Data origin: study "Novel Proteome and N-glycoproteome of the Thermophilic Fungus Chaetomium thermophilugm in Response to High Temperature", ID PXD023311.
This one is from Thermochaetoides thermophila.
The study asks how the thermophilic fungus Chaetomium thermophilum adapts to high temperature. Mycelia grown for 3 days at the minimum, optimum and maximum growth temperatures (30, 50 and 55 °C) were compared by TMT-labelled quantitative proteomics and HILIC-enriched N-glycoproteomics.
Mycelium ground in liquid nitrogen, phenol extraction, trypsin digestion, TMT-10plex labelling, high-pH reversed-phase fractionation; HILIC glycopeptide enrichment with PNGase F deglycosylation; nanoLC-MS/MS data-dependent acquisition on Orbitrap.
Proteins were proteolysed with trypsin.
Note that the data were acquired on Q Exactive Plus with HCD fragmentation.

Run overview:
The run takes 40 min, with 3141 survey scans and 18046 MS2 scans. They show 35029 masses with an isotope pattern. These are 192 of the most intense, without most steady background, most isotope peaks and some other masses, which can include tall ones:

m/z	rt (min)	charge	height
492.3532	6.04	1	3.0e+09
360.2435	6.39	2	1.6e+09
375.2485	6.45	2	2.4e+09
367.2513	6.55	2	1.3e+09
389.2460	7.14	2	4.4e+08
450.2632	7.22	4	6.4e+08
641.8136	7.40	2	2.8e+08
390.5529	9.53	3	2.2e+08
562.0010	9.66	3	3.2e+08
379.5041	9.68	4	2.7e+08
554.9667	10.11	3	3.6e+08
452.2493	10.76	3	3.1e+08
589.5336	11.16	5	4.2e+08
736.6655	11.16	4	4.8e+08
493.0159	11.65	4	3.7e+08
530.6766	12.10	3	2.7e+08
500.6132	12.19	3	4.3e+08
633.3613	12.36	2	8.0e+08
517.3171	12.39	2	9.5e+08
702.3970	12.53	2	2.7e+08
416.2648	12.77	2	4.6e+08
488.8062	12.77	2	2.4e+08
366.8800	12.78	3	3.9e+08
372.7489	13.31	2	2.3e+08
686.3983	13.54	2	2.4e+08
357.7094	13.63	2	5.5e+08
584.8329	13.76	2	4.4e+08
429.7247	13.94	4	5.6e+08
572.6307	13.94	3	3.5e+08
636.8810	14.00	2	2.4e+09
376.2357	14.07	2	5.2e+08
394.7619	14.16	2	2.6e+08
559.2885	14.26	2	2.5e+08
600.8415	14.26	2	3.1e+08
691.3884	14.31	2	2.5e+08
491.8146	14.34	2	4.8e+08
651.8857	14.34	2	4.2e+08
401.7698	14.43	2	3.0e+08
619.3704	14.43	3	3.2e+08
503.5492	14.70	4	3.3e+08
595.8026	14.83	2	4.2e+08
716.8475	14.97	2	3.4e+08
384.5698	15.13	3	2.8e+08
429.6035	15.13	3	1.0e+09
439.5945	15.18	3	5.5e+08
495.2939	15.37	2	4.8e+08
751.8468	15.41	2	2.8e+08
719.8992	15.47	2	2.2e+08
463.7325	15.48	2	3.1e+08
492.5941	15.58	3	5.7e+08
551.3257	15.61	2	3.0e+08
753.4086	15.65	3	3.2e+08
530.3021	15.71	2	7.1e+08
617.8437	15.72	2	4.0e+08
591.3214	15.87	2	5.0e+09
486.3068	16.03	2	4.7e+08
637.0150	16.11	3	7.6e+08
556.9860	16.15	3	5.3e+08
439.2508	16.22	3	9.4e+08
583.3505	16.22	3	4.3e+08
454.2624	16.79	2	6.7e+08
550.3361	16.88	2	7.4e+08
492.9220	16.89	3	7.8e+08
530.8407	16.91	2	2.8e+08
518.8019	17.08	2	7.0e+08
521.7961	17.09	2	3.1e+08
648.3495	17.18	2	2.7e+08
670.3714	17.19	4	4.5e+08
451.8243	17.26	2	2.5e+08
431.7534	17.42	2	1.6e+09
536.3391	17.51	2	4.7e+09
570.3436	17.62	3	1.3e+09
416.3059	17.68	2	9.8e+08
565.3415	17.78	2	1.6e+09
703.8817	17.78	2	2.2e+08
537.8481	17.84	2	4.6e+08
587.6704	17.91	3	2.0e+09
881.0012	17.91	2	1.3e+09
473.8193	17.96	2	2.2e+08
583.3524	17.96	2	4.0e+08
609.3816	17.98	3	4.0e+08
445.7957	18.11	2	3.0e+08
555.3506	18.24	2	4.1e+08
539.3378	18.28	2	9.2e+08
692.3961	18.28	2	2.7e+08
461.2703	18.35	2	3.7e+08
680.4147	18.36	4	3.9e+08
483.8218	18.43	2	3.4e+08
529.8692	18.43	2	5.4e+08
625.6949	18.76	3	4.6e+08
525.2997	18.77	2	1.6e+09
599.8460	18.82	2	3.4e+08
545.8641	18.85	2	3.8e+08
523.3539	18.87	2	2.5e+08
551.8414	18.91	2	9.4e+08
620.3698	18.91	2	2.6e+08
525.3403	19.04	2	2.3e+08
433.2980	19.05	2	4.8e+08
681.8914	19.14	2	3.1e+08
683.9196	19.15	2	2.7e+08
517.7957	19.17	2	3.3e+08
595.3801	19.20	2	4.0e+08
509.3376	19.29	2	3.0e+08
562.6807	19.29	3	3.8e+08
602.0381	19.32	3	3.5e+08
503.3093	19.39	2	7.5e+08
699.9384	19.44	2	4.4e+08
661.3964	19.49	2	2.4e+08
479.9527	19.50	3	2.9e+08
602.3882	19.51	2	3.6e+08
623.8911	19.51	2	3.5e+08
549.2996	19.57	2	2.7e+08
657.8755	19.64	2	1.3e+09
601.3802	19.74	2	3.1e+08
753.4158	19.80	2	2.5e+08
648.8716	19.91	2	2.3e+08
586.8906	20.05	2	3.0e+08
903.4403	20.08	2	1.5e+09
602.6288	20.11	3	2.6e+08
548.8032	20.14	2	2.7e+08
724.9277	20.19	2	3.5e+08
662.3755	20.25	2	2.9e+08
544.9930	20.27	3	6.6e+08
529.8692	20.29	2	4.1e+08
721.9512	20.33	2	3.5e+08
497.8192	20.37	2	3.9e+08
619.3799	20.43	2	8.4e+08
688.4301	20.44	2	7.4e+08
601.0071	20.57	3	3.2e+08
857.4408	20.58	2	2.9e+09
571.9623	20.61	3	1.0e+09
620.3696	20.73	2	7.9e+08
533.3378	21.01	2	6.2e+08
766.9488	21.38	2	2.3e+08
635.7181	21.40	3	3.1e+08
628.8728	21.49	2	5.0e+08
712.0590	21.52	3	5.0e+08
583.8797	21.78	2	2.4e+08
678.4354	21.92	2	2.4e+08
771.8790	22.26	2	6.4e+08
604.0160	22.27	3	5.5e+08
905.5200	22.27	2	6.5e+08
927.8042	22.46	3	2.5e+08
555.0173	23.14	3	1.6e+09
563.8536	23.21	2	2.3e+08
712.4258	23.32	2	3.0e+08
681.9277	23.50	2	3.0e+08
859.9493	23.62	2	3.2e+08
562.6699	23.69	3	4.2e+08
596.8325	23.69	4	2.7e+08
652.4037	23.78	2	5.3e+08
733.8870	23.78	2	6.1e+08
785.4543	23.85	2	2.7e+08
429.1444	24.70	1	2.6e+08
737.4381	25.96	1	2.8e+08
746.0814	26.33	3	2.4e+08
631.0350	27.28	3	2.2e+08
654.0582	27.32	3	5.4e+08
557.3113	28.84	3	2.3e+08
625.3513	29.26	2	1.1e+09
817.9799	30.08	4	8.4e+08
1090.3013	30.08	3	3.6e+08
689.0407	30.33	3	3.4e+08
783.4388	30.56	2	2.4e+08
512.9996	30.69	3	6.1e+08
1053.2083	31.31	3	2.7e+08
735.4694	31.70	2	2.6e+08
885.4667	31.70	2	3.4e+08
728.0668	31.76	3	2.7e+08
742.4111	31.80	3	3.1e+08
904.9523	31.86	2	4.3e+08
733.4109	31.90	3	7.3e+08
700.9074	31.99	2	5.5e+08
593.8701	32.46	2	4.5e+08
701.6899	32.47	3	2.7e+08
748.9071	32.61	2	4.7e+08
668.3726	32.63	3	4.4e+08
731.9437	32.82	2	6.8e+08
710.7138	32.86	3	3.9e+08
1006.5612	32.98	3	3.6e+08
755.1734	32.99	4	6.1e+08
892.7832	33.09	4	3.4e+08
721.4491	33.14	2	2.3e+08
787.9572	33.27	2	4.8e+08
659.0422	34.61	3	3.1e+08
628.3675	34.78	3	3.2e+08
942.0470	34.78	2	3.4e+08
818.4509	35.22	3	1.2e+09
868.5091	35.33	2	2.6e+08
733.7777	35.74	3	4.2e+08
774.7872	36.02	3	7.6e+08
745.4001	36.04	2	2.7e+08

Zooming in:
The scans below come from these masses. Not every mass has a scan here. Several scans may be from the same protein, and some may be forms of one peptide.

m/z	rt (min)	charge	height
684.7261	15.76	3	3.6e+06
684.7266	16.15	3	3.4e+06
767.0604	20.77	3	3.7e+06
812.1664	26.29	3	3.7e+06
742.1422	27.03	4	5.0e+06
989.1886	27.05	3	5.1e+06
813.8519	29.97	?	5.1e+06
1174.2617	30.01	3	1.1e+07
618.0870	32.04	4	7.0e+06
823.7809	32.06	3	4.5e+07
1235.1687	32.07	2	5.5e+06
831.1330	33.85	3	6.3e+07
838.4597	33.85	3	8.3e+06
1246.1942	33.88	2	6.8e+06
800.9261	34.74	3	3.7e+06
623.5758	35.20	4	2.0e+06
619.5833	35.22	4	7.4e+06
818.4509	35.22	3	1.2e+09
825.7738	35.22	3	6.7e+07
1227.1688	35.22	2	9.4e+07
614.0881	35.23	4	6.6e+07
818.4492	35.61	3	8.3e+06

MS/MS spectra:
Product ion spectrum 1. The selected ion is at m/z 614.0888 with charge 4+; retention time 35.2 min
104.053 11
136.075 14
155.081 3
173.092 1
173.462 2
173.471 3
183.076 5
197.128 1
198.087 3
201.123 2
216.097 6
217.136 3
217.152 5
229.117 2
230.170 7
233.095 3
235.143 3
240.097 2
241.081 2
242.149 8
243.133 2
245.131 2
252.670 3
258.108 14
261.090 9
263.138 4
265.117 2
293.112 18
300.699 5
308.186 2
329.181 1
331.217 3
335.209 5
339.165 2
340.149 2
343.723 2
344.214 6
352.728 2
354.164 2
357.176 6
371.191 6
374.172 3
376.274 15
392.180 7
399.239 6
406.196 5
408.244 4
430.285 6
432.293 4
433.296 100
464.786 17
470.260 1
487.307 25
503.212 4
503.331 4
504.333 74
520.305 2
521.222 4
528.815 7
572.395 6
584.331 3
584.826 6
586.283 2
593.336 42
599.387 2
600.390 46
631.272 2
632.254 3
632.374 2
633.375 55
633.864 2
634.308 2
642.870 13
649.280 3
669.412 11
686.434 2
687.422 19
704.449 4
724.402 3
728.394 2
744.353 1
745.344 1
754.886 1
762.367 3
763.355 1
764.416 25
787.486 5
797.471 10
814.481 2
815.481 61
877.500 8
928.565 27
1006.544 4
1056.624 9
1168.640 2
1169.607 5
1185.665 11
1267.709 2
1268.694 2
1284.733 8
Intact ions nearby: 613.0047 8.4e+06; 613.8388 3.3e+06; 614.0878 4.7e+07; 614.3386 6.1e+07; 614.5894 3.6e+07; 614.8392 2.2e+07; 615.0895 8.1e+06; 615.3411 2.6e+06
Possible sequences: {"[+229.1629]-TVGLSQLQEVYELMEAGK[+229.1629]": "99%"}
Peaks accounted for:
m/z 376.274: y1+
m/z 433.296: y2+
m/z 217.152: y2++
m/z 504.333: y3+
m/z 252.670: y3++
m/z 633.375: y4+
m/z 764.416: y5+
m/z 877.500: y6+
m/z 1006.544: y7+
m/z 1169.607: y8+
m/z 331.217: b1+
m/z 430.285: b2+
m/z 487.307: b3+
m/z 600.390: b4+
m/z 687.422: b5+
m/z 815.481: b6+
m/z 928.565: b7+
m/z 1056.624: b8+
m/z 1185.665: b9+
m/z 1284.733: b10+
m/z 308.186: y4-H2O++
m/z 669.412: b5-H2O+
m/z 797.471: b6-H2O+
m/z 1168.640: b9-NH3+
m/z 1267.709: b10-NH3+
m/z 572.395: a4+
m/z 787.486: a6+
m/z 198.087: internal-SQ-H2O
m/z 201.123: internal-LS
m/z 216.097: internal-SQ
m/z 217.136: internal-LM-CO
m/z 229.117: internal-EV
m/z 233.095: internal-ME-CO
m/z 235.143: internal-VY-CO
m/z 240.097: internal-QE-H2O
m/z 242.149: internal-QL
m/z 243.133: internal-EL
m/z 245.131: internal-LM
m/z 258.108: internal-QE
m/z 261.090: internal-ME
m/z 263.138: internal-VY
m/z 265.117: internal-YE-CO
m/z 293.112: internal-YE
m/z 329.181: internal-LSQ
m/z 339.165: internal-QEV-H2O
m/z 357.176: internal-QEV
m/z 371.191: internal-LQE
m/z 374.172: internal-ELM
m/z 392.180: internal-EVY
m/z 406.196: internal-YEL
m/z 470.260: internal-LQEV
m/z 521.222: internal-EVYE
m/z 104.053: M immonium
m/z 136.075: Y immonium
m/z 230.170: whole tag

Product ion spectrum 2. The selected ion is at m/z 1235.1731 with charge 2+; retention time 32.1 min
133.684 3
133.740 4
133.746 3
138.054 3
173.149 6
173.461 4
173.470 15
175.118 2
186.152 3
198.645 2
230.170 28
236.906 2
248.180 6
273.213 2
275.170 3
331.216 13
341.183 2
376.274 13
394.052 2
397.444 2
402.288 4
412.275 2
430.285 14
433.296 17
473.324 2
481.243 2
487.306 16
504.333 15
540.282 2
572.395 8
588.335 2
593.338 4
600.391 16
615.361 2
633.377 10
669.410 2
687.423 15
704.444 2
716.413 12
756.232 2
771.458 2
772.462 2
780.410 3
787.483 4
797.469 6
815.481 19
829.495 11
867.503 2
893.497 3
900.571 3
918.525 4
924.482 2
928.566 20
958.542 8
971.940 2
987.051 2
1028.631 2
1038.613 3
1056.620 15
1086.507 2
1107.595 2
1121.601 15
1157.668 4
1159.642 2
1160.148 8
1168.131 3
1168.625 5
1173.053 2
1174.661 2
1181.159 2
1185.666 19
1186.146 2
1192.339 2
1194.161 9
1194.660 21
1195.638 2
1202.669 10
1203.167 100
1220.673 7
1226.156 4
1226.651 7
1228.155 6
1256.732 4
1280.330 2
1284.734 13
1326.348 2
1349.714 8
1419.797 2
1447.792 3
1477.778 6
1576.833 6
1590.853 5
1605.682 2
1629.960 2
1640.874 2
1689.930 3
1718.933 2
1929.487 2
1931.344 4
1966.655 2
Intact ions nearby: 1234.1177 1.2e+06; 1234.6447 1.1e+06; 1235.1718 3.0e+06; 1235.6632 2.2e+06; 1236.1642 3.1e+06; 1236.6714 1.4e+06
Against scan 1, the neutral mass is about 16.01 Da heavier. The peaks in common include scan 1's b7+, b8+, b9+, b10+, y1+, y2+, y3+ and y4+. Shifted by that mass: scan 1's y5+ to 780.410, y6+ to 893.497.
Possible sequences: {"[+229.1629]-TVGLSQLQEVYELM[+15.9949]EAGK[+229.1629]": "90%"}
Peaks accounted for:
m/z 376.274: y1+
m/z 433.296: y2+
m/z 504.333: y3+
m/z 633.377: y4+
m/z 780.410: y5+
m/z 893.497: y6+
m/z 331.216: b1+
m/z 430.285: b2+
m/z 487.306: b3+
m/z 600.391: b4+
m/z 687.423: b5+
m/z 815.481: b6+
m/z 928.566: b7+
m/z 1056.620: b8+
m/z 1185.666: b9+
m/z 1284.734: b10+
m/z 1447.792: b11+
m/z 1576.833: b12+
m/z 1689.930: b13+
m/z 615.361: y4-H2O+
m/z 716.413: y5-CH4SO+
m/z 829.495: y6-CH4SO+
m/z 958.542: y7-CH4SO+
m/z 1121.601: y8-CH4SO+
m/z 1220.673: y9-CH4SO+
m/z 1349.714: y10-CH4SO+
m/z 1477.778: y11-CH4SO+
m/z 1590.853: y12-CH4SO+
m/z 412.275: b2-H2O+
m/z 669.410: b5-H2O+
m/z 797.469: b6-H2O+
m/z 1038.613: b8-H2O+
m/z 402.288: a2+
m/z 572.395: a4+
m/z 787.483: a6+
m/z 900.571: a7+
m/z 1028.631: a8+
m/z 1157.668: a9+
m/z 1256.732: a10+
m/z 1419.797: a11+
m/z 1203.167: prec-CH4SO++
m/z 1226.156: prec-H2O++
m/z 1226.651: prec-NH3++
m/z 230.170: whole tag

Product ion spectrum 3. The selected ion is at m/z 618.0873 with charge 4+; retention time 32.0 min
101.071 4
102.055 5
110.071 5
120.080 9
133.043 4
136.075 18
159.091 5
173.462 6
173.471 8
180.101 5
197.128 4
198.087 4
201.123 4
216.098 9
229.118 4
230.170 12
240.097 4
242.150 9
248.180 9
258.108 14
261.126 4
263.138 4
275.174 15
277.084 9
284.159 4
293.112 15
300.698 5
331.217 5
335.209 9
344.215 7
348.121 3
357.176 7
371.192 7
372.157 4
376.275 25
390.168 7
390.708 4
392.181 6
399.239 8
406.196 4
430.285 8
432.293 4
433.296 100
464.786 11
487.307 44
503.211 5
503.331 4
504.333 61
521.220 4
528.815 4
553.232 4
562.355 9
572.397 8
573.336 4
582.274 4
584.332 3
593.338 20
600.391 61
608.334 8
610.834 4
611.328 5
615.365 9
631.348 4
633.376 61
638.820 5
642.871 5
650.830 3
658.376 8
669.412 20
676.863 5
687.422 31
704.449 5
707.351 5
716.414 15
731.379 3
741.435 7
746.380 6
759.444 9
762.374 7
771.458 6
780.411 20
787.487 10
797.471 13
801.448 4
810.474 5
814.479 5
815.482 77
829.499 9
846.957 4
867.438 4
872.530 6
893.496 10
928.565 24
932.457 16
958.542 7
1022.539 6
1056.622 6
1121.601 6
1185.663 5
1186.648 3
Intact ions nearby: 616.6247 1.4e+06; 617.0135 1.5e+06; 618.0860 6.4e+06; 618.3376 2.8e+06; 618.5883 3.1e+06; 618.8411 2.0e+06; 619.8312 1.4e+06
Same neutral mass as scan 2, in a different charge state and at about the same time. Recurring here: that scan's b8+, b9+, y1+, y2+, y3+, y4+, y5+ and y6+.
Possible sequences: {"[+229.1629]-TVGLSQLQEVYELM[+15.9949]EAGK[+229.1629]": "99%"}
Peaks accounted for:
m/z 376.275: y1+
m/z 433.296: y2+
m/z 504.333: y3+
m/z 633.376: y4+
m/z 780.411: y5+
m/z 390.708: y5++
m/z 893.496: y6+
m/z 1022.539: y7+
m/z 331.217: b1+
m/z 430.285: b2+
m/z 487.307: b3+
m/z 600.391: b4+
m/z 687.422: b5+
m/z 815.482: b6+
m/z 928.565: b7+
m/z 1056.622: b8+
m/z 1185.663: b9+
m/z 615.365: y4-H2O+
m/z 716.414: y5-CH4SO+
m/z 829.499: y6-CH4SO+
m/z 958.542: y7-CH4SO+
m/z 1121.601: y8-CH4SO+
m/z 669.412: b5-H2O+
m/z 797.471: b6-H2O+
m/z 572.397: a4+
m/z 787.487: a6+
m/z 198.087: internal-SQ-H2O
m/z 201.123: internal-LS
m/z 216.098: internal-SQ
m/z 229.118: internal-EV
m/z 240.097: internal-QE-H2O
m/z 242.150: internal-QL
m/z 258.108: internal-QE
m/z 261.126: internal-LM[+15.9949]
m/z 263.138: internal-VY
m/z 277.084: internal-M[+15.9949]E
m/z 293.112: internal-YE
m/z 348.121: internal-M[+15.9949]EA
m/z 357.176: internal-QEV
m/z 371.192: internal-LQE
m/z 372.157: internal-ELM[+15.9949]-H2O
m/z 390.168: internal-ELM[+15.9949]
m/z 392.181: internal-EVY
m/z 406.196: internal-YEL
m/z 521.220: internal-EVYE
m/z 553.232: internal-YELM[+15.9949]
m/z 101.071: Q immonium
m/z 102.055: E immonium
m/z 136.075: Y immonium
m/z 230.170: whole tag

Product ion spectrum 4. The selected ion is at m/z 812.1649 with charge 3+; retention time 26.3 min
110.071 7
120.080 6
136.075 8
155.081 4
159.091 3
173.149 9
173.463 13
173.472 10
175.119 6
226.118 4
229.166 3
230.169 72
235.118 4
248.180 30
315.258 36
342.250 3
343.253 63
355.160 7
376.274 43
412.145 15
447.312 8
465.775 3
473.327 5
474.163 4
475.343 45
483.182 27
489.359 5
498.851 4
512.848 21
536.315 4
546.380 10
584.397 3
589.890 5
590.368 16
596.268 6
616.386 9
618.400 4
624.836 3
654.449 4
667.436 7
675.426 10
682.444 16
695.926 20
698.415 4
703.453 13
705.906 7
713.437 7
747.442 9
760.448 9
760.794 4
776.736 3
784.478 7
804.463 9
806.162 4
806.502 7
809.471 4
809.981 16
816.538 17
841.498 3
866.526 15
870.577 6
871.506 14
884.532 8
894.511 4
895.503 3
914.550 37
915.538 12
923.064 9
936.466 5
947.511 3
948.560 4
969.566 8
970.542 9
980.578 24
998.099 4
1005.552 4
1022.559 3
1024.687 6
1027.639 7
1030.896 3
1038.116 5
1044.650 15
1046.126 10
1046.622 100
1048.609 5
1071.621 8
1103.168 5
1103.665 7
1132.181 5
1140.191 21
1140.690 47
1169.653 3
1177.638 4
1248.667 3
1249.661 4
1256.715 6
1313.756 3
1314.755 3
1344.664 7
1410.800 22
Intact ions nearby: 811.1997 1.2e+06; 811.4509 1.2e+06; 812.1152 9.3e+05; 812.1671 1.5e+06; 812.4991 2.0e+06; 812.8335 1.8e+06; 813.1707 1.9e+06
Possible sequences: {"[+229.1629]-IPVQK[+229.1629]PGPDEVLIN[+0.9840]VK[+229.1629]": "99%"}
Peaks accounted for:
m/z 376.274: y1+
m/z 475.343: y2+
m/z 590.368: y3+
m/z 703.453: y4+
m/z 816.538: y5+
m/z 1044.650: y7+
m/z 1256.715: y9+
m/z 1313.756: y10+
m/z 1410.800: y11+
m/z 705.906: y11++
m/z 884.532: y12++
m/z 948.560: y13++
m/z 998.099: y14++
m/z 1046.622: y15++
m/z 343.253: b1+
m/z 667.436: b4+
m/z 1024.687: b5+
m/z 512.848: b5++
m/z 589.890: b7++
m/z 695.926: b9++
m/z 760.448: b10++
m/z 809.981: b11++
m/z 866.526: b12++
m/z 923.064: b13++
m/z 980.578: b14++
m/z 1038.116: y15-NH3++
m/z 914.550: b13-NH3++
m/z 315.258: a1+
m/z 806.162: prec-H2O+++
m/z 155.081: internal-PG
m/z 682.444: internal-PVQK[+229.1629]
m/z 230.169: whole tag
m/z 806.502: prec-H2O+++ iso1
m/z 1314.755: y10+ iso1

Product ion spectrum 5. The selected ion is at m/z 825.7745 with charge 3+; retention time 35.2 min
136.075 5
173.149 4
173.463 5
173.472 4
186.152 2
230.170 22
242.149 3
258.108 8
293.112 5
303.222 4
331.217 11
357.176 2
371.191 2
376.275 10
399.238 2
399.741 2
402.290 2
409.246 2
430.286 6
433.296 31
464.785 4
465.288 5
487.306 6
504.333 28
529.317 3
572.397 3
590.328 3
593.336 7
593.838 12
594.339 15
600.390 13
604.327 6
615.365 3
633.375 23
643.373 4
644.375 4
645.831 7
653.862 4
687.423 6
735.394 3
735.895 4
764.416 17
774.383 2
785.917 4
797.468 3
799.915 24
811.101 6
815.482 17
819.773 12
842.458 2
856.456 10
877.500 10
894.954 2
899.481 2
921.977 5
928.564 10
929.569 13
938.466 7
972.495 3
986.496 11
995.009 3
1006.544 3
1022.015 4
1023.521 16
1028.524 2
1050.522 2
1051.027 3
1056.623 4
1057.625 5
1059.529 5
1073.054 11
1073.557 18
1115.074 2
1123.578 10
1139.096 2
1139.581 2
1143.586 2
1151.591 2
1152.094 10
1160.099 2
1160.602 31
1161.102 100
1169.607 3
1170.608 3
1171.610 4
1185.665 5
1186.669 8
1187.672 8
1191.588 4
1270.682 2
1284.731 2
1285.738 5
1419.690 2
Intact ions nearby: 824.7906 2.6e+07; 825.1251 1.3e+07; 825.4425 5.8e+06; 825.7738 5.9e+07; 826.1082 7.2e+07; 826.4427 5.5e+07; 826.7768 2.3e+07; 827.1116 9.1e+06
Against scan 1, the neutral mass is about 21.98 Da heavier. Recurring here: scan 1's b9+, b10+, y1+, y2+, y3+, y4+, y5+ and y6+. Shifted by that mass: scan 1's y7+ to 1028.524, y8+ to 1191.588.
Possible sequences: {"[+229.1629]-TVGLSQLQEVYELMEAGK[+229.1629] and a sodium ion in place of a proton (+21.982 Da), position not fixed by the fragments": "90%"}
Peaks accounted for:
m/z 376.275: y1+
m/z 433.296: y2+
m/z 504.333: y3+
m/z 633.375: y4+
m/z 764.416: y5+
m/z 877.500: y6+
m/z 1028.524: y7+
m/z 1191.588: y8+
m/z 645.831: y9++
m/z 1419.690: y10+
m/z 774.383: y11++
m/z 894.954: y13++
m/z 938.466: y14++
m/z 995.009: y15++
m/z 1023.521: y16++
m/z 1073.054: y17++
m/z 331.217: b1+
m/z 430.286: b2+
m/z 487.306: b3+
m/z 600.390: b4+
m/z 687.423: b5+
m/z 815.482: b6+
m/z 928.564: b7+
m/z 1056.623: b8+
m/z 1185.665: b9+
m/z 1284.731: b10+
m/z 615.365: y4-H2O+
m/z 986.496: y15-NH3++
m/z 797.468: b6-H2O+
m/z 303.222: a1+
m/z 402.290: a2+
m/z 572.397: a4+
m/z 819.773: prec-H2O+++
m/z 258.108: internal-EAG
m/z 357.176: internal-QEV
m/z 371.191: internal-LQE
m/z 136.075: Y immonium
m/z 230.170: whole tag
m/z 1057.625: b8+ iso1
m/z 1073.557: y17++ iso1

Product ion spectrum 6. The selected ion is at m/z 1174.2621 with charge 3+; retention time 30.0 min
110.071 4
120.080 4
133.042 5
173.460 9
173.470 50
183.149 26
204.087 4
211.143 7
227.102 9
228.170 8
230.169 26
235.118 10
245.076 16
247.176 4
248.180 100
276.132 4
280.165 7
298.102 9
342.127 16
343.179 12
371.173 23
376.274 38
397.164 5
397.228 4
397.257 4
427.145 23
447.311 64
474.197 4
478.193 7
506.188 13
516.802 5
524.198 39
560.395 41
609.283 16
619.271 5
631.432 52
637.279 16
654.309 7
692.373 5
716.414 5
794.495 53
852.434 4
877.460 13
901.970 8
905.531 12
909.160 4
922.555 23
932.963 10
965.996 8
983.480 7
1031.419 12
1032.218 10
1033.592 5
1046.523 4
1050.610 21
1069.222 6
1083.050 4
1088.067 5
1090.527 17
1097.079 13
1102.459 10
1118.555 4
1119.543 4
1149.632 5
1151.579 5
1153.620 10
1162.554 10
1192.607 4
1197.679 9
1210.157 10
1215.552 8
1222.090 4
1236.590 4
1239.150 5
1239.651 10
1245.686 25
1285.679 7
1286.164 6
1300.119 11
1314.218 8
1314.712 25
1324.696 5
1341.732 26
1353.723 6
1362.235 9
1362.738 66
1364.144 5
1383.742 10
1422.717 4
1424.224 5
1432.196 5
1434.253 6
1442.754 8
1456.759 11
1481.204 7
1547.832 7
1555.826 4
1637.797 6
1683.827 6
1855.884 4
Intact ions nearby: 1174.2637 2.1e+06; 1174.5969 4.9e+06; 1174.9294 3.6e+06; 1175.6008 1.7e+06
Possible sequences: {"[+229.1629]-Q[-17.0265]ADEPLC[+57.0215]PHALLSGYTVDGSFQQYAIAK[+229.1629]": "25%", "anything else": "75%"}
Peaks accounted for:
m/z 376.274: y1+
m/z 447.311: y2+
m/z 560.395: y3+
m/z 631.432: y4+
m/z 794.495: y5+
m/z 922.555: y6+
m/z 1050.610: y7+
m/z 1197.679: y8+
m/z 1341.732: y10+
m/z 1456.759: y11+
m/z 1555.826: y12+
m/z 932.963: b15++
m/z 983.480: b16++
m/z 1090.527: b18++
m/z 1162.554: b20++
m/z 1300.119: b22++
m/z 1364.144: b23++
m/z 1481.204: b25++
m/z 905.531: y6-NH3+
m/z 1033.592: y7-NH3+
m/z 1324.696: y10-NH3+
m/z 1239.150: y21-H2O++
m/z 1239.651: y21-NH3++
m/z 1424.224: y24-H2O++
m/z 1683.827: b14-H2O+
m/z 342.127: internal-DEP
m/z 371.173: internal-PLC[+57.0215]
m/z 110.071: H immonium
m/z 120.080: F immonium
m/z 133.042: C(cam) immonium
m/z 230.169: whole tag

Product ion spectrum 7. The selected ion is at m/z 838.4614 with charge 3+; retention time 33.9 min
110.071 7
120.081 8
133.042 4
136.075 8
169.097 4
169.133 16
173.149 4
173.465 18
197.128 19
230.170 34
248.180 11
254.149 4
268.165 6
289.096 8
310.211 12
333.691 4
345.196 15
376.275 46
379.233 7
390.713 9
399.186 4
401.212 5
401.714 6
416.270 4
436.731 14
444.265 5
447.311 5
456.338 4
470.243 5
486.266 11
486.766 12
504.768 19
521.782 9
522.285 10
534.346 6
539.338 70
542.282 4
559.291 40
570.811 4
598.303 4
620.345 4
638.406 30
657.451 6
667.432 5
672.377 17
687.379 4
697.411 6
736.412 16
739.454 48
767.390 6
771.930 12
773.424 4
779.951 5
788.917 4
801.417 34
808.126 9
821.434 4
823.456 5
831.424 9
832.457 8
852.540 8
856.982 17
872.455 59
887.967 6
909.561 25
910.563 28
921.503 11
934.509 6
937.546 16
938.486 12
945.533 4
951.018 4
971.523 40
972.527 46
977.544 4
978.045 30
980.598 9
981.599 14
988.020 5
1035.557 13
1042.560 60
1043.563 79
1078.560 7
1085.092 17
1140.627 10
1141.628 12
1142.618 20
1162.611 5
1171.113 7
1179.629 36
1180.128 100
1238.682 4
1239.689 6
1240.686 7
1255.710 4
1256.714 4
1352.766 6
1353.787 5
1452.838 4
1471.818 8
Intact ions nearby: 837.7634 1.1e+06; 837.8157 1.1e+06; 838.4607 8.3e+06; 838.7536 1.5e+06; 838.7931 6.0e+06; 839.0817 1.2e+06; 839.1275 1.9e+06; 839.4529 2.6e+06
Possible sequences: none found

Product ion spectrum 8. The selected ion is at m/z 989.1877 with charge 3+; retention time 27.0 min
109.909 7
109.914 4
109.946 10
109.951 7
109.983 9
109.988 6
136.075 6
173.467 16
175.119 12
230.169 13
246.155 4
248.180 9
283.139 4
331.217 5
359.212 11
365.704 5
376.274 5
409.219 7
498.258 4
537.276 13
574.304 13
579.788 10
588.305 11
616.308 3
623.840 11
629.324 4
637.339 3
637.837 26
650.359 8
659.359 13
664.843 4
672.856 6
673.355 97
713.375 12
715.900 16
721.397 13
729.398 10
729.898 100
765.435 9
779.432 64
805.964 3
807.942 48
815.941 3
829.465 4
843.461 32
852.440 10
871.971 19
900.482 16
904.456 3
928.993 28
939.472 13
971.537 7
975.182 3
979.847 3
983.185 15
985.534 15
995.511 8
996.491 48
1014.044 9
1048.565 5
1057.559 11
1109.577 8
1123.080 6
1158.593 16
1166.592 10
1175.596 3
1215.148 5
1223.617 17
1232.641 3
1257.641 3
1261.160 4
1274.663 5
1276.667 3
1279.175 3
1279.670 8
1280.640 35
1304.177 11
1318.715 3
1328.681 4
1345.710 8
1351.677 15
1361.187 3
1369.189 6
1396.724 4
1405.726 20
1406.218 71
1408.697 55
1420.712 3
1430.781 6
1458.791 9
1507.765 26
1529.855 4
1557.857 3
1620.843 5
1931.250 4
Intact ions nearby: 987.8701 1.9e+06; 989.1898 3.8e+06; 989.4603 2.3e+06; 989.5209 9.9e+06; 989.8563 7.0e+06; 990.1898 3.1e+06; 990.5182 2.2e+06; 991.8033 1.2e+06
Possible sequences: {"[+229.1629]-ESGARPGQYVAIVGAGGGLGSMAIQYAR": "99%"}
Peaks accounted for:
m/z 175.119: y1+
m/z 246.155: y2+
m/z 409.219: y3+
m/z 537.276: y4+
m/z 650.359: y5+
m/z 721.397: y6+
m/z 852.440: y7+
m/z 939.472: y8+
m/z 996.491: y9+
m/z 1109.577: y10+
m/z 1166.592: y11+
m/z 1223.617: y12+
m/z 1280.640: y13+
m/z 1351.677: y14+
m/z 1408.697: y15+
m/z 1507.765: y16+
m/z 1620.843: y17+
m/z 1304.177: y27++
m/z 359.212: b1+
m/z 574.304: b4+
m/z 365.704: b5++
m/z 1175.596: b9+
m/z 588.305: b9++
m/z 1274.663: b10+
m/z 637.837: b10++
m/z 1345.710: b11+
m/z 673.355: b11++
m/z 1458.791: b12+
m/z 729.898: b12++
m/z 1557.857: b13+
m/z 779.432: b13++
m/z 807.942: b14++
m/z 843.461: b15++
m/z 871.971: b16++
m/z 900.482: b17++
m/z 928.993: b18++
m/z 985.534: b19++
m/z 1014.044: b20++
m/z 1057.559: b21++
m/z 1123.080: b22++
m/z 1158.593: b23++
m/z 1215.148: b24++
m/z 1279.175: b25++
m/z 713.375: b5-NH3+
m/z 995.511: b8-NH3+
m/z 498.258: b8-NH3++
m/z 579.788: b9-NH3++
m/z 1257.641: b10-NH3+
m/z 629.324: b10-NH3++
m/z 1328.681: b11-NH3+
m/z 664.843: b11-NH3++
m/z 1048.565: b21-H2O++
m/z 331.217: a1+
m/z 1529.855: a13+
m/z 983.185: prec-H2O+++
m/z 283.139: internal-PGQ
m/z 616.308: internal-PGQYVA
m/z 136.075: Y immonium
m/z 230.169: whole tag
m/z 1279.670: b25++ iso1

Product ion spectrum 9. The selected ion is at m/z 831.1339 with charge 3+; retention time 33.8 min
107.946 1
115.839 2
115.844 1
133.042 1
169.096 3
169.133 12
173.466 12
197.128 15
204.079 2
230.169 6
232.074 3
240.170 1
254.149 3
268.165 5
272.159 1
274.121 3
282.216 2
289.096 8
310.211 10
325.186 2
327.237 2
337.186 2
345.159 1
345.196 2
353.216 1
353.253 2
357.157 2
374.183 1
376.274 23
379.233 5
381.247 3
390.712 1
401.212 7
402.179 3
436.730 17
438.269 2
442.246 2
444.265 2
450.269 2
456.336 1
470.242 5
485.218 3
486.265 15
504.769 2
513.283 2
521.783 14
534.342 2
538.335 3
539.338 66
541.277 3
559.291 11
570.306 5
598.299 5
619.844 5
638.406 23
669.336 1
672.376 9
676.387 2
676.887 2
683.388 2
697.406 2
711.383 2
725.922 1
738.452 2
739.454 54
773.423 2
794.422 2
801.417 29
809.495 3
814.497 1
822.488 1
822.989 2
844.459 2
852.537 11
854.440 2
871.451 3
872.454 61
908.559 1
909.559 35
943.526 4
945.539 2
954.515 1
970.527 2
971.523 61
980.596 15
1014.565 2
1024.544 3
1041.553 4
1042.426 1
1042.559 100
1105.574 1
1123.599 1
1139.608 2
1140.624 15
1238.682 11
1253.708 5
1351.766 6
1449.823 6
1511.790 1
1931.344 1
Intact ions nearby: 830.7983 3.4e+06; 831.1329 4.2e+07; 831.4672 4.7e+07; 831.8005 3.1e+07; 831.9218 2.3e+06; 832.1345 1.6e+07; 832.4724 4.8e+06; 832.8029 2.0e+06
Possible sequences: {"[+229.1629]-DVDLEAVAPVLC[+57.0215]AGITVYK[+229.1629]": "99%"}
Peaks accounted for:
m/z 376.274: y1+
m/z 539.338: y2+
m/z 638.406: y3+
m/z 739.454: y4+
m/z 852.537: y5+
m/z 909.559: y6+
m/z 980.596: y7+
m/z 1140.624: y8+
m/z 1253.708: y9+
m/z 676.887: y10++
m/z 1449.823: y11+
m/z 345.196: b1+
m/z 444.265: b2+
m/z 559.291: b3+
m/z 672.376: b4+
m/z 801.417: b5+
m/z 872.454: b6+
m/z 971.523: b7+
m/z 1042.559: b8+
m/z 1139.608: b9+
m/z 1238.682: b10+
m/z 1351.766: b11+
m/z 1511.790: b12+
m/z 1123.599: y8-NH3+
m/z 541.277: b3-H2O+
m/z 854.440: b6-H2O+
m/z 1024.544: b8-H2O+
m/z 773.423: a5+
m/z 844.459: a6+
m/z 943.526: a7+
m/z 1014.565: a8+
m/z 169.096: internal-AP
m/z 169.133: internal-PV-CO
m/z 197.128: internal-PV
m/z 204.079: internal-C[+57.0215]A-CO
m/z 232.074: internal-C[+57.0215]A
m/z 254.149: internal-GIT-H2O
m/z 268.165: internal-VAP
m/z 272.159: internal-GIT
m/z 274.121: internal-LC[+57.0215]
m/z 289.096: internal-C[+57.0215]AG
m/z 310.211: internal-PVL
m/z 345.159: internal-LC[+57.0215]A
m/z 381.247: internal-APVL
m/z 402.179: internal-LC[+57.0215]AG
m/z 470.242: internal-PVLC[+57.0215]
m/z 598.299: internal-PVLC[+57.0215]AG
m/z 133.042: C(cam) immonium
m/z 230.169: whole tag

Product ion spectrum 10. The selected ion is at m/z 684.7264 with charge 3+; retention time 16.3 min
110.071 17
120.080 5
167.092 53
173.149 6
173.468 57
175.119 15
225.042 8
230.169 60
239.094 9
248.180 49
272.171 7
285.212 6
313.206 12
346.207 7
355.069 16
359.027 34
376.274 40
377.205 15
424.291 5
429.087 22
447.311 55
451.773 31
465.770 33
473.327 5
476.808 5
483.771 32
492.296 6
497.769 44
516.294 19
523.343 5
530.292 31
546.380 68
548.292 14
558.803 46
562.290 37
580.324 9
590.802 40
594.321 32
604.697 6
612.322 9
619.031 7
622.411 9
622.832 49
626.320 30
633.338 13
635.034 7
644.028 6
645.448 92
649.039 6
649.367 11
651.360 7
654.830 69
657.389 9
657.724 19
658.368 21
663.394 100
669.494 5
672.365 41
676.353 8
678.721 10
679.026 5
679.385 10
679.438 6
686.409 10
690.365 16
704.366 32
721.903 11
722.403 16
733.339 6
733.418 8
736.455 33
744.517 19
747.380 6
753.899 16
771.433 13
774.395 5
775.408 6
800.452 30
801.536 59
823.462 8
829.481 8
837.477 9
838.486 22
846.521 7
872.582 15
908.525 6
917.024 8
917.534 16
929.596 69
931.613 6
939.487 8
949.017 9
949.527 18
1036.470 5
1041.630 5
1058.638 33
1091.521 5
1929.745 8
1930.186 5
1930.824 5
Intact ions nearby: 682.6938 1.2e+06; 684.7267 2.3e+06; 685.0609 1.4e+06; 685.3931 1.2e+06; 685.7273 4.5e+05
Possible sequences: {"[+229.1629]-M[+15.9949]PLVGGH[+57.0215]EGAGVVVAK[+229.1629]": "75%", "anything else": "25%"}
Peaks accounted for:
m/z 376.274: y1+
m/z 447.311: y2+
m/z 546.380: y3+
m/z 645.448: y4+
m/z 744.517: y5+
m/z 801.536: y6+
m/z 872.582: y7+
m/z 929.596: y8+
m/z 1058.638: y9+
m/z 733.418: y13++
m/z 838.486: y15++
m/z 377.205: b1+
m/z 686.409: b4+
m/z 800.452: b6+
m/z 497.769: b7++
m/z 562.290: b8++
m/z 590.802: b9++
m/z 626.320: b10++
m/z 654.830: b11++
m/z 704.366: b12++
m/z 753.899: b13++
m/z 829.481: y15-H2O++
m/z 523.343: b3-CH4SO+
m/z 622.411: b4-CH4SO+
m/z 736.455: b6-CH4SO+
m/z 663.394: prec-CH4SO+++
m/z 678.721: prec-H2O+++
m/z 110.071: H immonium
m/z 230.169: whole tag

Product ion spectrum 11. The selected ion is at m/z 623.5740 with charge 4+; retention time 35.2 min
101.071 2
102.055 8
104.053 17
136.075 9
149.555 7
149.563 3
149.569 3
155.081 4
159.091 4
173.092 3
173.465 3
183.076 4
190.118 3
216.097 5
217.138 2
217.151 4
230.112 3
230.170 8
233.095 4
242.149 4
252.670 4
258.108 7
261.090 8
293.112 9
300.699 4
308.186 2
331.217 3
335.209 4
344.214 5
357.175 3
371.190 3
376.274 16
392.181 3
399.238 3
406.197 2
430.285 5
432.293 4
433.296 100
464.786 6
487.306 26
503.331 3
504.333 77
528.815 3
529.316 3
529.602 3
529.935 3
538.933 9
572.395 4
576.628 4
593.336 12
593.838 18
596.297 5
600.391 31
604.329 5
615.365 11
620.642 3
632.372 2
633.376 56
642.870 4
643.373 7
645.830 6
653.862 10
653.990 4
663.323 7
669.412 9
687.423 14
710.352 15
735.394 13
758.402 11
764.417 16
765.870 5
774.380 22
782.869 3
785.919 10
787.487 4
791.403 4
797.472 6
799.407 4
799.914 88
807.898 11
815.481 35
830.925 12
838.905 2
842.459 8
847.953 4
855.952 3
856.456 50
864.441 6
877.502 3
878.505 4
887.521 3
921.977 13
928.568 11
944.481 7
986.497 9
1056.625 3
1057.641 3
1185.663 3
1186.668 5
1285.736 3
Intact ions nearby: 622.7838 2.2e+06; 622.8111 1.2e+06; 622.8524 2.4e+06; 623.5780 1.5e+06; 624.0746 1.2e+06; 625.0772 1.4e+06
Compared with scan 1, the neutral mass is about 37.94 Da heavier. Recurring here: that scan's y1+, y2+, y2++, y3+, y3++, y4+, y5+ and y6+.
Possible sequences: {"[+229.1629]-TVGLSQLQEVYELMEAGK[+229.1629] and a calcium ion in place of two protons (+37.947 Da), position not fixed by the fragments": "90%"}
Peaks accounted for:
m/z 376.274: y1+
m/z 433.296: y2+
m/z 217.151: y2++
m/z 504.333: y3+
m/z 252.670: y3++
m/z 633.376: y4+
m/z 764.417: y5+
m/z 877.502: y6+
m/z 838.905: y12++
m/z 331.217: b1+
m/z 430.285: b2+
m/z 487.306: b3+
m/z 600.391: b4+
m/z 687.423: b5+
m/z 815.481: b6+
m/z 928.568: b7+
m/z 1056.625: b8+
m/z 1185.663: b9+
m/z 615.365: y4-H2O+
m/z 308.186: y4-H2O++
m/z 669.412: b5-H2O+
m/z 797.472: b6-H2O+
m/z 572.395: a4+
m/z 787.487: a6+
m/z 216.097: internal-SQ
m/z 230.112: internal-QE-CO
m/z 233.095: internal-ME-CO
m/z 242.149: internal-QL
m/z 258.108: internal-QE
m/z 261.090: internal-ME
m/z 357.175: internal-QEV
m/z 371.190: internal-LQE
m/z 392.181: internal-EVY
m/z 101.071: Q immonium
m/z 102.055: E immonium
m/z 104.053: M immonium
m/z 136.075: Y immonium
m/z 230.170: whole tag
m/z 878.505: y6+ iso1

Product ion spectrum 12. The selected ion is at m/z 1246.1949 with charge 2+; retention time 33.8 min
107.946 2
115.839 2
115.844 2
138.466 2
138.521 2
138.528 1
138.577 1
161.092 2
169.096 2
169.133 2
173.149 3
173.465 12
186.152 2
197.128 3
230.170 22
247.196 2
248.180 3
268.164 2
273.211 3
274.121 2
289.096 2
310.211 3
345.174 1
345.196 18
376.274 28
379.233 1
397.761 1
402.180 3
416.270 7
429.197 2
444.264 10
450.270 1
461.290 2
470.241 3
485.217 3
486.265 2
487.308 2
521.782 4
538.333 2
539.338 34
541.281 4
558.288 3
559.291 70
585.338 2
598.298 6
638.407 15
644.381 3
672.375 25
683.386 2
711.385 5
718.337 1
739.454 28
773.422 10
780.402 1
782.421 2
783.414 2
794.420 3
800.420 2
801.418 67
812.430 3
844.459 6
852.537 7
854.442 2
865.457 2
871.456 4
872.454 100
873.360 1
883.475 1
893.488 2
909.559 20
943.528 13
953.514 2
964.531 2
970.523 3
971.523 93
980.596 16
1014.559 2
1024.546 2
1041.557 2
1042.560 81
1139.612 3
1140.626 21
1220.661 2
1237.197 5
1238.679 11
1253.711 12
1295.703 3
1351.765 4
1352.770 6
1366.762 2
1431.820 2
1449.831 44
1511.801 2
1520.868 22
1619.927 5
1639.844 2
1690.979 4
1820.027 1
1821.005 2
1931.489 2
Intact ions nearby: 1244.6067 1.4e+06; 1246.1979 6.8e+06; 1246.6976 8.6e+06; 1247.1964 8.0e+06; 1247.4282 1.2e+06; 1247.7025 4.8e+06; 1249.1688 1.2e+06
Same neutral mass as scan 9, at another charge and at about the same time. The peaks in common include scan 9's y3+, y4+, y5+, y6+, y7+, y8+, y9+ and y11+.
Possible sequences: {"[+229.1629]-DVDLEAVAPVLC[+57.0215]AGITVYK[+229.1629]": "99%"}
Peaks accounted for:
m/z 376.274: y1+
m/z 539.338: y2+
m/z 638.407: y3+
m/z 739.454: y4+
m/z 852.537: y5+
m/z 909.559: y6+
m/z 980.596: y7+
m/z 1140.626: y8+
m/z 1253.711: y9+
m/z 1352.770: y10+
m/z 1449.831: y11+
m/z 1520.868: y12+
m/z 1619.927: y13+
m/z 1690.979: y14+
m/z 1820.027: y15+
m/z 345.196: b1+
m/z 444.264: b2+
m/z 559.291: b3+
m/z 672.375: b4+
m/z 801.418: b5+
m/z 872.454: b6+
m/z 971.523: b7+
m/z 1042.560: b8+
m/z 1139.612: b9+
m/z 1238.679: b10+
m/z 1351.765: b11+
m/z 1511.801: b12+
m/z 1639.844: b14+
m/z 1431.820: y11-H2O+
m/z 541.281: b3-H2O+
m/z 783.414: b5-H2O+
m/z 854.442: b6-H2O+
m/z 953.514: b7-H2O+
m/z 1024.546: b8-H2O+
m/z 1220.661: b10-H2O+
m/z 416.270: a2+
m/z 644.381: a4+
m/z 773.422: a5+
m/z 844.459: a6+
m/z 943.528: a7+
m/z 1014.559: a8+
m/z 1237.197: prec-H2O++
m/z 169.096: internal-AP
m/z 169.133: internal-PV-CO
m/z 197.128: internal-PV
m/z 268.164: internal-VAP
m/z 274.121: internal-LC[+57.0215]
m/z 289.096: internal-C[+57.0215]AG
m/z 310.211: internal-PVL
m/z 402.180: internal-LC[+57.0215]AG
m/z 429.197: internal-DLEA
m/z 470.241: internal-PVLC[+57.0215]
m/z 598.298: internal-PVLC[+57.0215]AG
m/z 230.170: whole tag

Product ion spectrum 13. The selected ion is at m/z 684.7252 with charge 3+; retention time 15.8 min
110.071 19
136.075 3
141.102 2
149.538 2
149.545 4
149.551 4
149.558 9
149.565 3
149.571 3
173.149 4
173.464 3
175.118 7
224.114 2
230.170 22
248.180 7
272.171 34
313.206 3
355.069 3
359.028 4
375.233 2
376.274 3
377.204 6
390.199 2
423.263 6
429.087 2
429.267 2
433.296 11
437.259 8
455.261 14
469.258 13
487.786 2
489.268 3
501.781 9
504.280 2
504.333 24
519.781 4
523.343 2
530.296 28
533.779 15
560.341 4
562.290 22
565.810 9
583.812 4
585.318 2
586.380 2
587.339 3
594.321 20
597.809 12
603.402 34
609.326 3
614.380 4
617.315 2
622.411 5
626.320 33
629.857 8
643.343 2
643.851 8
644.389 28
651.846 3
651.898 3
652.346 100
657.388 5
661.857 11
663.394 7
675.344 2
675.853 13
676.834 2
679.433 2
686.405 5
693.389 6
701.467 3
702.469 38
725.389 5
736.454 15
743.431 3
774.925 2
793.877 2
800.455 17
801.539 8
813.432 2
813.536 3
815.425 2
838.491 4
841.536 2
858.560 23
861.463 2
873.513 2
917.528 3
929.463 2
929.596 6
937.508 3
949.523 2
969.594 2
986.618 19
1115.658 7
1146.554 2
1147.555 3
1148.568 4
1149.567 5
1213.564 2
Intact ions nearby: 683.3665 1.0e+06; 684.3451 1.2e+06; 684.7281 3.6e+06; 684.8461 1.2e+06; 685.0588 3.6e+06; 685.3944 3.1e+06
Possible sequences: no confident match

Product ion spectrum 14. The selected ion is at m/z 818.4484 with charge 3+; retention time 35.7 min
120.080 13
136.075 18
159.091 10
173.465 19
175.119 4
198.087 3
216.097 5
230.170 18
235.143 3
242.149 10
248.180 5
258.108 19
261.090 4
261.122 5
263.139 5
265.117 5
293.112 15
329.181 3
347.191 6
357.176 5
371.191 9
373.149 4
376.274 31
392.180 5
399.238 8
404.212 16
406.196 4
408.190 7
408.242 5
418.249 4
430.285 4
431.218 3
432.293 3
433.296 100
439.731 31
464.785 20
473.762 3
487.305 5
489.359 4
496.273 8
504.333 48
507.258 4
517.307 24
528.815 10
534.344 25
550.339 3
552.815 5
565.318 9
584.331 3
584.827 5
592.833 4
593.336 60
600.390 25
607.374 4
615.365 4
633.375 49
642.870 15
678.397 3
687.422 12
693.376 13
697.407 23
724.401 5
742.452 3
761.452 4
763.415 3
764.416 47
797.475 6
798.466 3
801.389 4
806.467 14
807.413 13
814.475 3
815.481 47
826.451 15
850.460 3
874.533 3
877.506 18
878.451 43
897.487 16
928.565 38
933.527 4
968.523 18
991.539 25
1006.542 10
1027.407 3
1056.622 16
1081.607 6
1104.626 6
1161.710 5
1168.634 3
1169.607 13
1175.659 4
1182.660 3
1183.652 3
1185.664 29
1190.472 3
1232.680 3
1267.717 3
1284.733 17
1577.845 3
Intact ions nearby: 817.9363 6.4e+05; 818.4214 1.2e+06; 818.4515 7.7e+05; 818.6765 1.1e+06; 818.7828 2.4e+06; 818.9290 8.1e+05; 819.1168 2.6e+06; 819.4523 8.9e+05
The same neutral mass as scan 1, at another charge and at about the same time. Shared peaks include that scan's y1+, y2+, y3+, y4+, y5+, y6+, y7+ and y8+.
Possible sequences: {"[+229.1629]-TVGLSQLQEVYELMEAGK[+229.1629]": "99%"}
Peaks accounted for:
m/z 376.274: y1+
m/z 433.296: y2+
m/z 504.333: y3+
m/z 633.375: y4+
m/z 764.416: y5+
m/z 877.506: y6+
m/z 1006.542: y7+
m/z 1169.607: y8+
m/z 430.285: b2+
m/z 487.305: b3+
m/z 600.390: b4+
m/z 687.422: b5+
m/z 815.481: b6+
m/z 928.565: b7+
m/z 1056.622: b8+
m/z 1185.664: b9+
m/z 1284.733: b10+
m/z 615.365: y4-H2O+
m/z 797.475: b6-H2O+
m/z 1168.634: b9-NH3+
m/z 1267.717: b10-NH3+
m/z 198.087: internal-SQ-H2O
m/z 216.097: internal-SQ
m/z 235.143: internal-VY-CO
m/z 242.149: internal-QL
m/z 258.108: internal-QE
m/z 261.090: internal-ME
m/z 263.139: internal-VY
m/z 265.117: internal-YE-CO
m/z 293.112: internal-YE
m/z 329.181: internal-LSQ
m/z 357.176: internal-QEV
m/z 371.191: internal-LQE
m/z 392.180: internal-EVY
m/z 406.196: internal-YEL
m/z 136.075: Y immonium
m/z 230.170: whole tag

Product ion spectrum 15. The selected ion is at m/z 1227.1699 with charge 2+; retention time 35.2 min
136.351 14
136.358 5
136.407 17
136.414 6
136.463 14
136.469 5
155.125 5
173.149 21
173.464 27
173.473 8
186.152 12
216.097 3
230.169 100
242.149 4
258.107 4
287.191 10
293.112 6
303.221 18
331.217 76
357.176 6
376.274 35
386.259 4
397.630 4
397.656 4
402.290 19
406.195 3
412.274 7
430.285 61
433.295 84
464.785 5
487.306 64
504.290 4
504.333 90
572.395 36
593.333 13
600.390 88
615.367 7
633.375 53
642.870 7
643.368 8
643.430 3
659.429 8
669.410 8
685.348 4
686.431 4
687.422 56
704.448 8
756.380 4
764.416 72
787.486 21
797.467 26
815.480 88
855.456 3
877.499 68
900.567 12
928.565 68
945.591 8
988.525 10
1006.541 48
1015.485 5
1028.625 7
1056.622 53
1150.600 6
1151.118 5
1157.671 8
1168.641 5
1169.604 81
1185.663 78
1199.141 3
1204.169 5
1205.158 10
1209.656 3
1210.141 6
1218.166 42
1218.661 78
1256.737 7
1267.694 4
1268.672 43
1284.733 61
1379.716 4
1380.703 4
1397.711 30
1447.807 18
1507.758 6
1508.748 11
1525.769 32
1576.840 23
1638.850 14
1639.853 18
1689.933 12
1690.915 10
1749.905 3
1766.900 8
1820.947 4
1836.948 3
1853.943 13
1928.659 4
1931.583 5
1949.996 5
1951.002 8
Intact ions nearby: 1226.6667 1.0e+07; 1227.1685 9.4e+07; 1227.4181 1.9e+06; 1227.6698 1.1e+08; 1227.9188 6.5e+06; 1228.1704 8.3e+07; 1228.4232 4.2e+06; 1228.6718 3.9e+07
Same neutral mass as scan 1, in a different charge state and at about the same time. Recurring here: scan 1's y1+, y2+, y3+, y4+, y5+, y6+, y7+ and y8+.
Possible sequences: {"[+229.1629]-TVGLSQLQEVYELMEAGK[+229.1629]": "99%"}
Peaks accounted for:
m/z 376.274: y1+
m/z 433.295: y2+
m/z 504.333: y3+
m/z 633.375: y4+
m/z 764.416: y5+
m/z 877.499: y6+
m/z 1006.541: y7+
m/z 1169.604: y8+
m/z 1268.672: y9+
m/z 1397.711: y10+
m/z 1525.769: y11+
m/z 1638.850: y12+
m/z 1766.900: y13+
m/z 1853.943: y14+
m/z 331.217: b1+
m/z 430.285: b2+
m/z 487.306: b3+
m/z 600.390: b4+
m/z 687.422: b5+
m/z 815.480: b6+
m/z 928.565: b7+
m/z 1056.622: b8+
m/z 1185.663: b9+
m/z 1284.733: b10+
m/z 1447.807: b11+
m/z 1576.840: b12+
m/z 1689.933: b13+
m/z 1820.947: b14+
m/z 1949.996: b15+
m/z 615.367: y4-H2O+
m/z 988.525: y7-H2O+
m/z 1507.758: y11-H2O+
m/z 1508.748: y11-NH3+
m/z 412.274: b2-H2O+
m/z 669.410: b5-H2O+
m/z 797.467: b6-H2O+
m/z 1168.641: b9-NH3+
m/z 1267.694: b10-NH3+
m/z 303.221: a1+
m/z 402.290: a2+
m/z 572.395: a4+
m/z 659.429: a5+
m/z 787.486: a6+
m/z 900.567: a7+
m/z 1028.625: a8+
m/z 1157.671: a9+
m/z 1256.737: a10+
m/z 1218.166: prec-H2O++
m/z 1218.661: prec-NH3++
m/z 216.097: internal-SQ
m/z 242.149: internal-QL
m/z 258.107: internal-QE
m/z 293.112: internal-YE
m/z 357.176: internal-QEV
m/z 406.195: internal-YEL
m/z 230.169: whole tag
m/z 1639.853: y12+ iso1
m/z 1951.002: b15+ iso1

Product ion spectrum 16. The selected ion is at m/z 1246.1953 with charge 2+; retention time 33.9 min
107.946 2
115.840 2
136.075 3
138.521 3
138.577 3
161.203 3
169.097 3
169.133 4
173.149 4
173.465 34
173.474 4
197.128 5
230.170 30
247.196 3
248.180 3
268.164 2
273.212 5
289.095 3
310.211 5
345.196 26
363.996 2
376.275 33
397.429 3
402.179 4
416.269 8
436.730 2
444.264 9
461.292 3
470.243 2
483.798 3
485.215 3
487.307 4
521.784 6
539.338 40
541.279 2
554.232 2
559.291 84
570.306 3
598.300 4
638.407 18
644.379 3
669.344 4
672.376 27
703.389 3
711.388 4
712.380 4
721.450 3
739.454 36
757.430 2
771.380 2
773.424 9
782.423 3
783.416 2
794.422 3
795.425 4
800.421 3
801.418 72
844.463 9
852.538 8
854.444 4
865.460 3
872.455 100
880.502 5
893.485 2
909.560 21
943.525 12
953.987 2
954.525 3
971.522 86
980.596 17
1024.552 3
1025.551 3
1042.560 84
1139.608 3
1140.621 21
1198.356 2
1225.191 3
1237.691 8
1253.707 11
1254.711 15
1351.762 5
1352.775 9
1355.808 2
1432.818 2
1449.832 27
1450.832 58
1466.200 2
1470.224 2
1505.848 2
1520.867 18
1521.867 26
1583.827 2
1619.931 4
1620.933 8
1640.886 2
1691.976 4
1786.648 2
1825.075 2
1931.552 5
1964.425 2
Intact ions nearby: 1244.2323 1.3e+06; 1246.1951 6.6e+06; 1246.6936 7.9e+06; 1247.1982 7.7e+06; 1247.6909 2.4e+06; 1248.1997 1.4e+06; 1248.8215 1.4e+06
The same precursor as scan 12 and at about the same time. The peaks in common include that scan's y6+, y7+, y8+, y9+, y10+, y11+, y12+ and y13+.
Possible sequences: {"[+229.1629]-DVDLEAVAPVLC[+57.0215]AGITVYK[+229.1629]": "99%"}
Peaks accounted for:
m/z 376.275: y1+
m/z 539.338: y2+
m/z 638.407: y3+
m/z 739.454: y4+
m/z 852.538: y5+
m/z 909.560: y6+
m/z 980.596: y7+
m/z 1140.621: y8+
m/z 1253.707: y9+
m/z 1352.775: y10+
m/z 1449.832: y11+
m/z 1520.867: y12+
m/z 1619.931: y13+
m/z 345.196: b1+
m/z 444.264: b2+
m/z 559.291: b3+
m/z 672.376: b4+
m/z 801.418: b5+
m/z 872.455: b6+
m/z 971.522: b7+
m/z 1042.560: b8+
m/z 1139.608: b9+
m/z 1351.762: b11+
m/z 721.450: y4-H2O+
m/z 541.279: b3-H2O+
m/z 854.444: b6-H2O+
m/z 416.269: a2+
m/z 644.379: a4+
m/z 773.424: a5+
m/z 844.463: a6+
m/z 943.525: a7+
m/z 1237.691: prec-NH3++
m/z 169.097: internal-AP
m/z 169.133: internal-PV-CO
m/z 197.128: internal-PV
m/z 268.164: internal-VAP
m/z 289.095: internal-C[+57.0215]AG
m/z 310.211: internal-PVL
m/z 402.179: internal-LC[+57.0215]AG
m/z 470.243: internal-PVLC[+57.0215]
m/z 598.300: internal-PVLC[+57.0215]AG
m/z 136.075: Y immonium
m/z 230.170: whole tag
m/z 1254.711: y9+ iso1
m/z 1521.867: y12+ iso1

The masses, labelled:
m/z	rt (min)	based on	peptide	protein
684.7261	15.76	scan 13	unassigned	-
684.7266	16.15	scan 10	[+229.1629]-M[+15.9949]PLVGGH[+57.0215]EGAGVVVAK[+229.1629] (uncertain)	alcohol dehydrogenase (G0RXX4), if the peptide is right
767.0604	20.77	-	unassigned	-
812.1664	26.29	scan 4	[+229.1629]-IPVQK[+229.1629]PGPDEVLIN[+0.9840]VK[+229.1629]	alcohol dehydrogenase (G0RXX4)
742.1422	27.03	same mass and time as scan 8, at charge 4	[+229.1629]-ESGARPGQYVAIVGAGGGLGSMAIQYAR	alcohol dehydrogenase (G0RXX4)
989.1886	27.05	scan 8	[+229.1629]-ESGARPGQYVAIVGAGGGLGSMAIQYAR	alcohol dehydrogenase (G0RXX4)
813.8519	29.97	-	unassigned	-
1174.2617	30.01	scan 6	[+229.1629]-Q[-17.0265]ADEPLC[+57.0215]PHALLSGYTVDGSFQQYAIAK[+229.1629] (only a guess)	alcohol dehydrogenase (G0RXX4), if the peptide is right
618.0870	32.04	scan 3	[+229.1629]-TVGLSQLQEVYELM[+15.9949]EAGK[+229.1629]	alcohol dehydrogenase (G0RXX4)
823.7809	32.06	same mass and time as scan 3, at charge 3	[+229.1629]-TVGLSQLQEVYELM[+15.9949]EAGK[+229.1629]	alcohol dehydrogenase (G0RXX4)
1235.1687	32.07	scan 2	[+229.1629]-TVGLSQLQEVYELM[+15.9949]EAGK[+229.1629]	alcohol dehydrogenase (G0RXX4)
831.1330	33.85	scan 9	[+229.1629]-DVDLEAVAPVLC[+57.0215]AGITVYK[+229.1629]	alcohol dehydrogenase (G0RXX4)
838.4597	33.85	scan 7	unassigned	-
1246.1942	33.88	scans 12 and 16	[+229.1629]-DVDLEAVAPVLC[+57.0215]AGITVYK[+229.1629]	alcohol dehydrogenase (G0RXX4)
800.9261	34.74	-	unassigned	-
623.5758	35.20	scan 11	[+229.1629]-TVGLSQLQEVYELMEAGK[+229.1629], carrying a calcium ion in place of two protons (+37.947 Da) at an undetermined site	alcohol dehydrogenase (G0RXX4)
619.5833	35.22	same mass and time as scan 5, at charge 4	[+229.1629]-TVGLSQLQEVYELMEAGK[+229.1629] + a sodium ion in place of a proton (+21.982 Da) (site open)	alcohol dehydrogenase (G0RXX4)
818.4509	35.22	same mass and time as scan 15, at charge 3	[+229.1629]-TVGLSQLQEVYELMEAGK[+229.1629]	alcohol dehydrogenase (G0RXX4)
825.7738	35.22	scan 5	[+229.1629]-TVGLSQLQEVYELMEAGK[+229.1629] and a sodium ion in place of a proton (+21.982 Da), position not fixed by the fragments	alcohol dehydrogenase (G0RXX4)
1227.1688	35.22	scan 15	[+229.1629]-TVGLSQLQEVYELMEAGK[+229.1629]	alcohol dehydrogenase (G0RXX4)
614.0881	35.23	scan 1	[+229.1629]-TVGLSQLQEVYELMEAGK[+229.1629]	alcohol dehydrogenase (G0RXX4)
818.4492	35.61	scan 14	[+229.1629]-TVGLSQLQEVYELMEAGK[+229.1629]	alcohol dehydrogenase (G0RXX4)

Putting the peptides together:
- Scans 1, 2, 3, 4, 5, 8, 9, 11, 12, 14, 15 and 16: 4 peptides of alcohol dehydrogenase (CTHT_0004620, G0RXX4, Chaetomium thermophilum). These scans cover residues 27-42, 146-164, 168-195 and 325-342 of its 353 residues. Scans 6 and 10 may belong here too.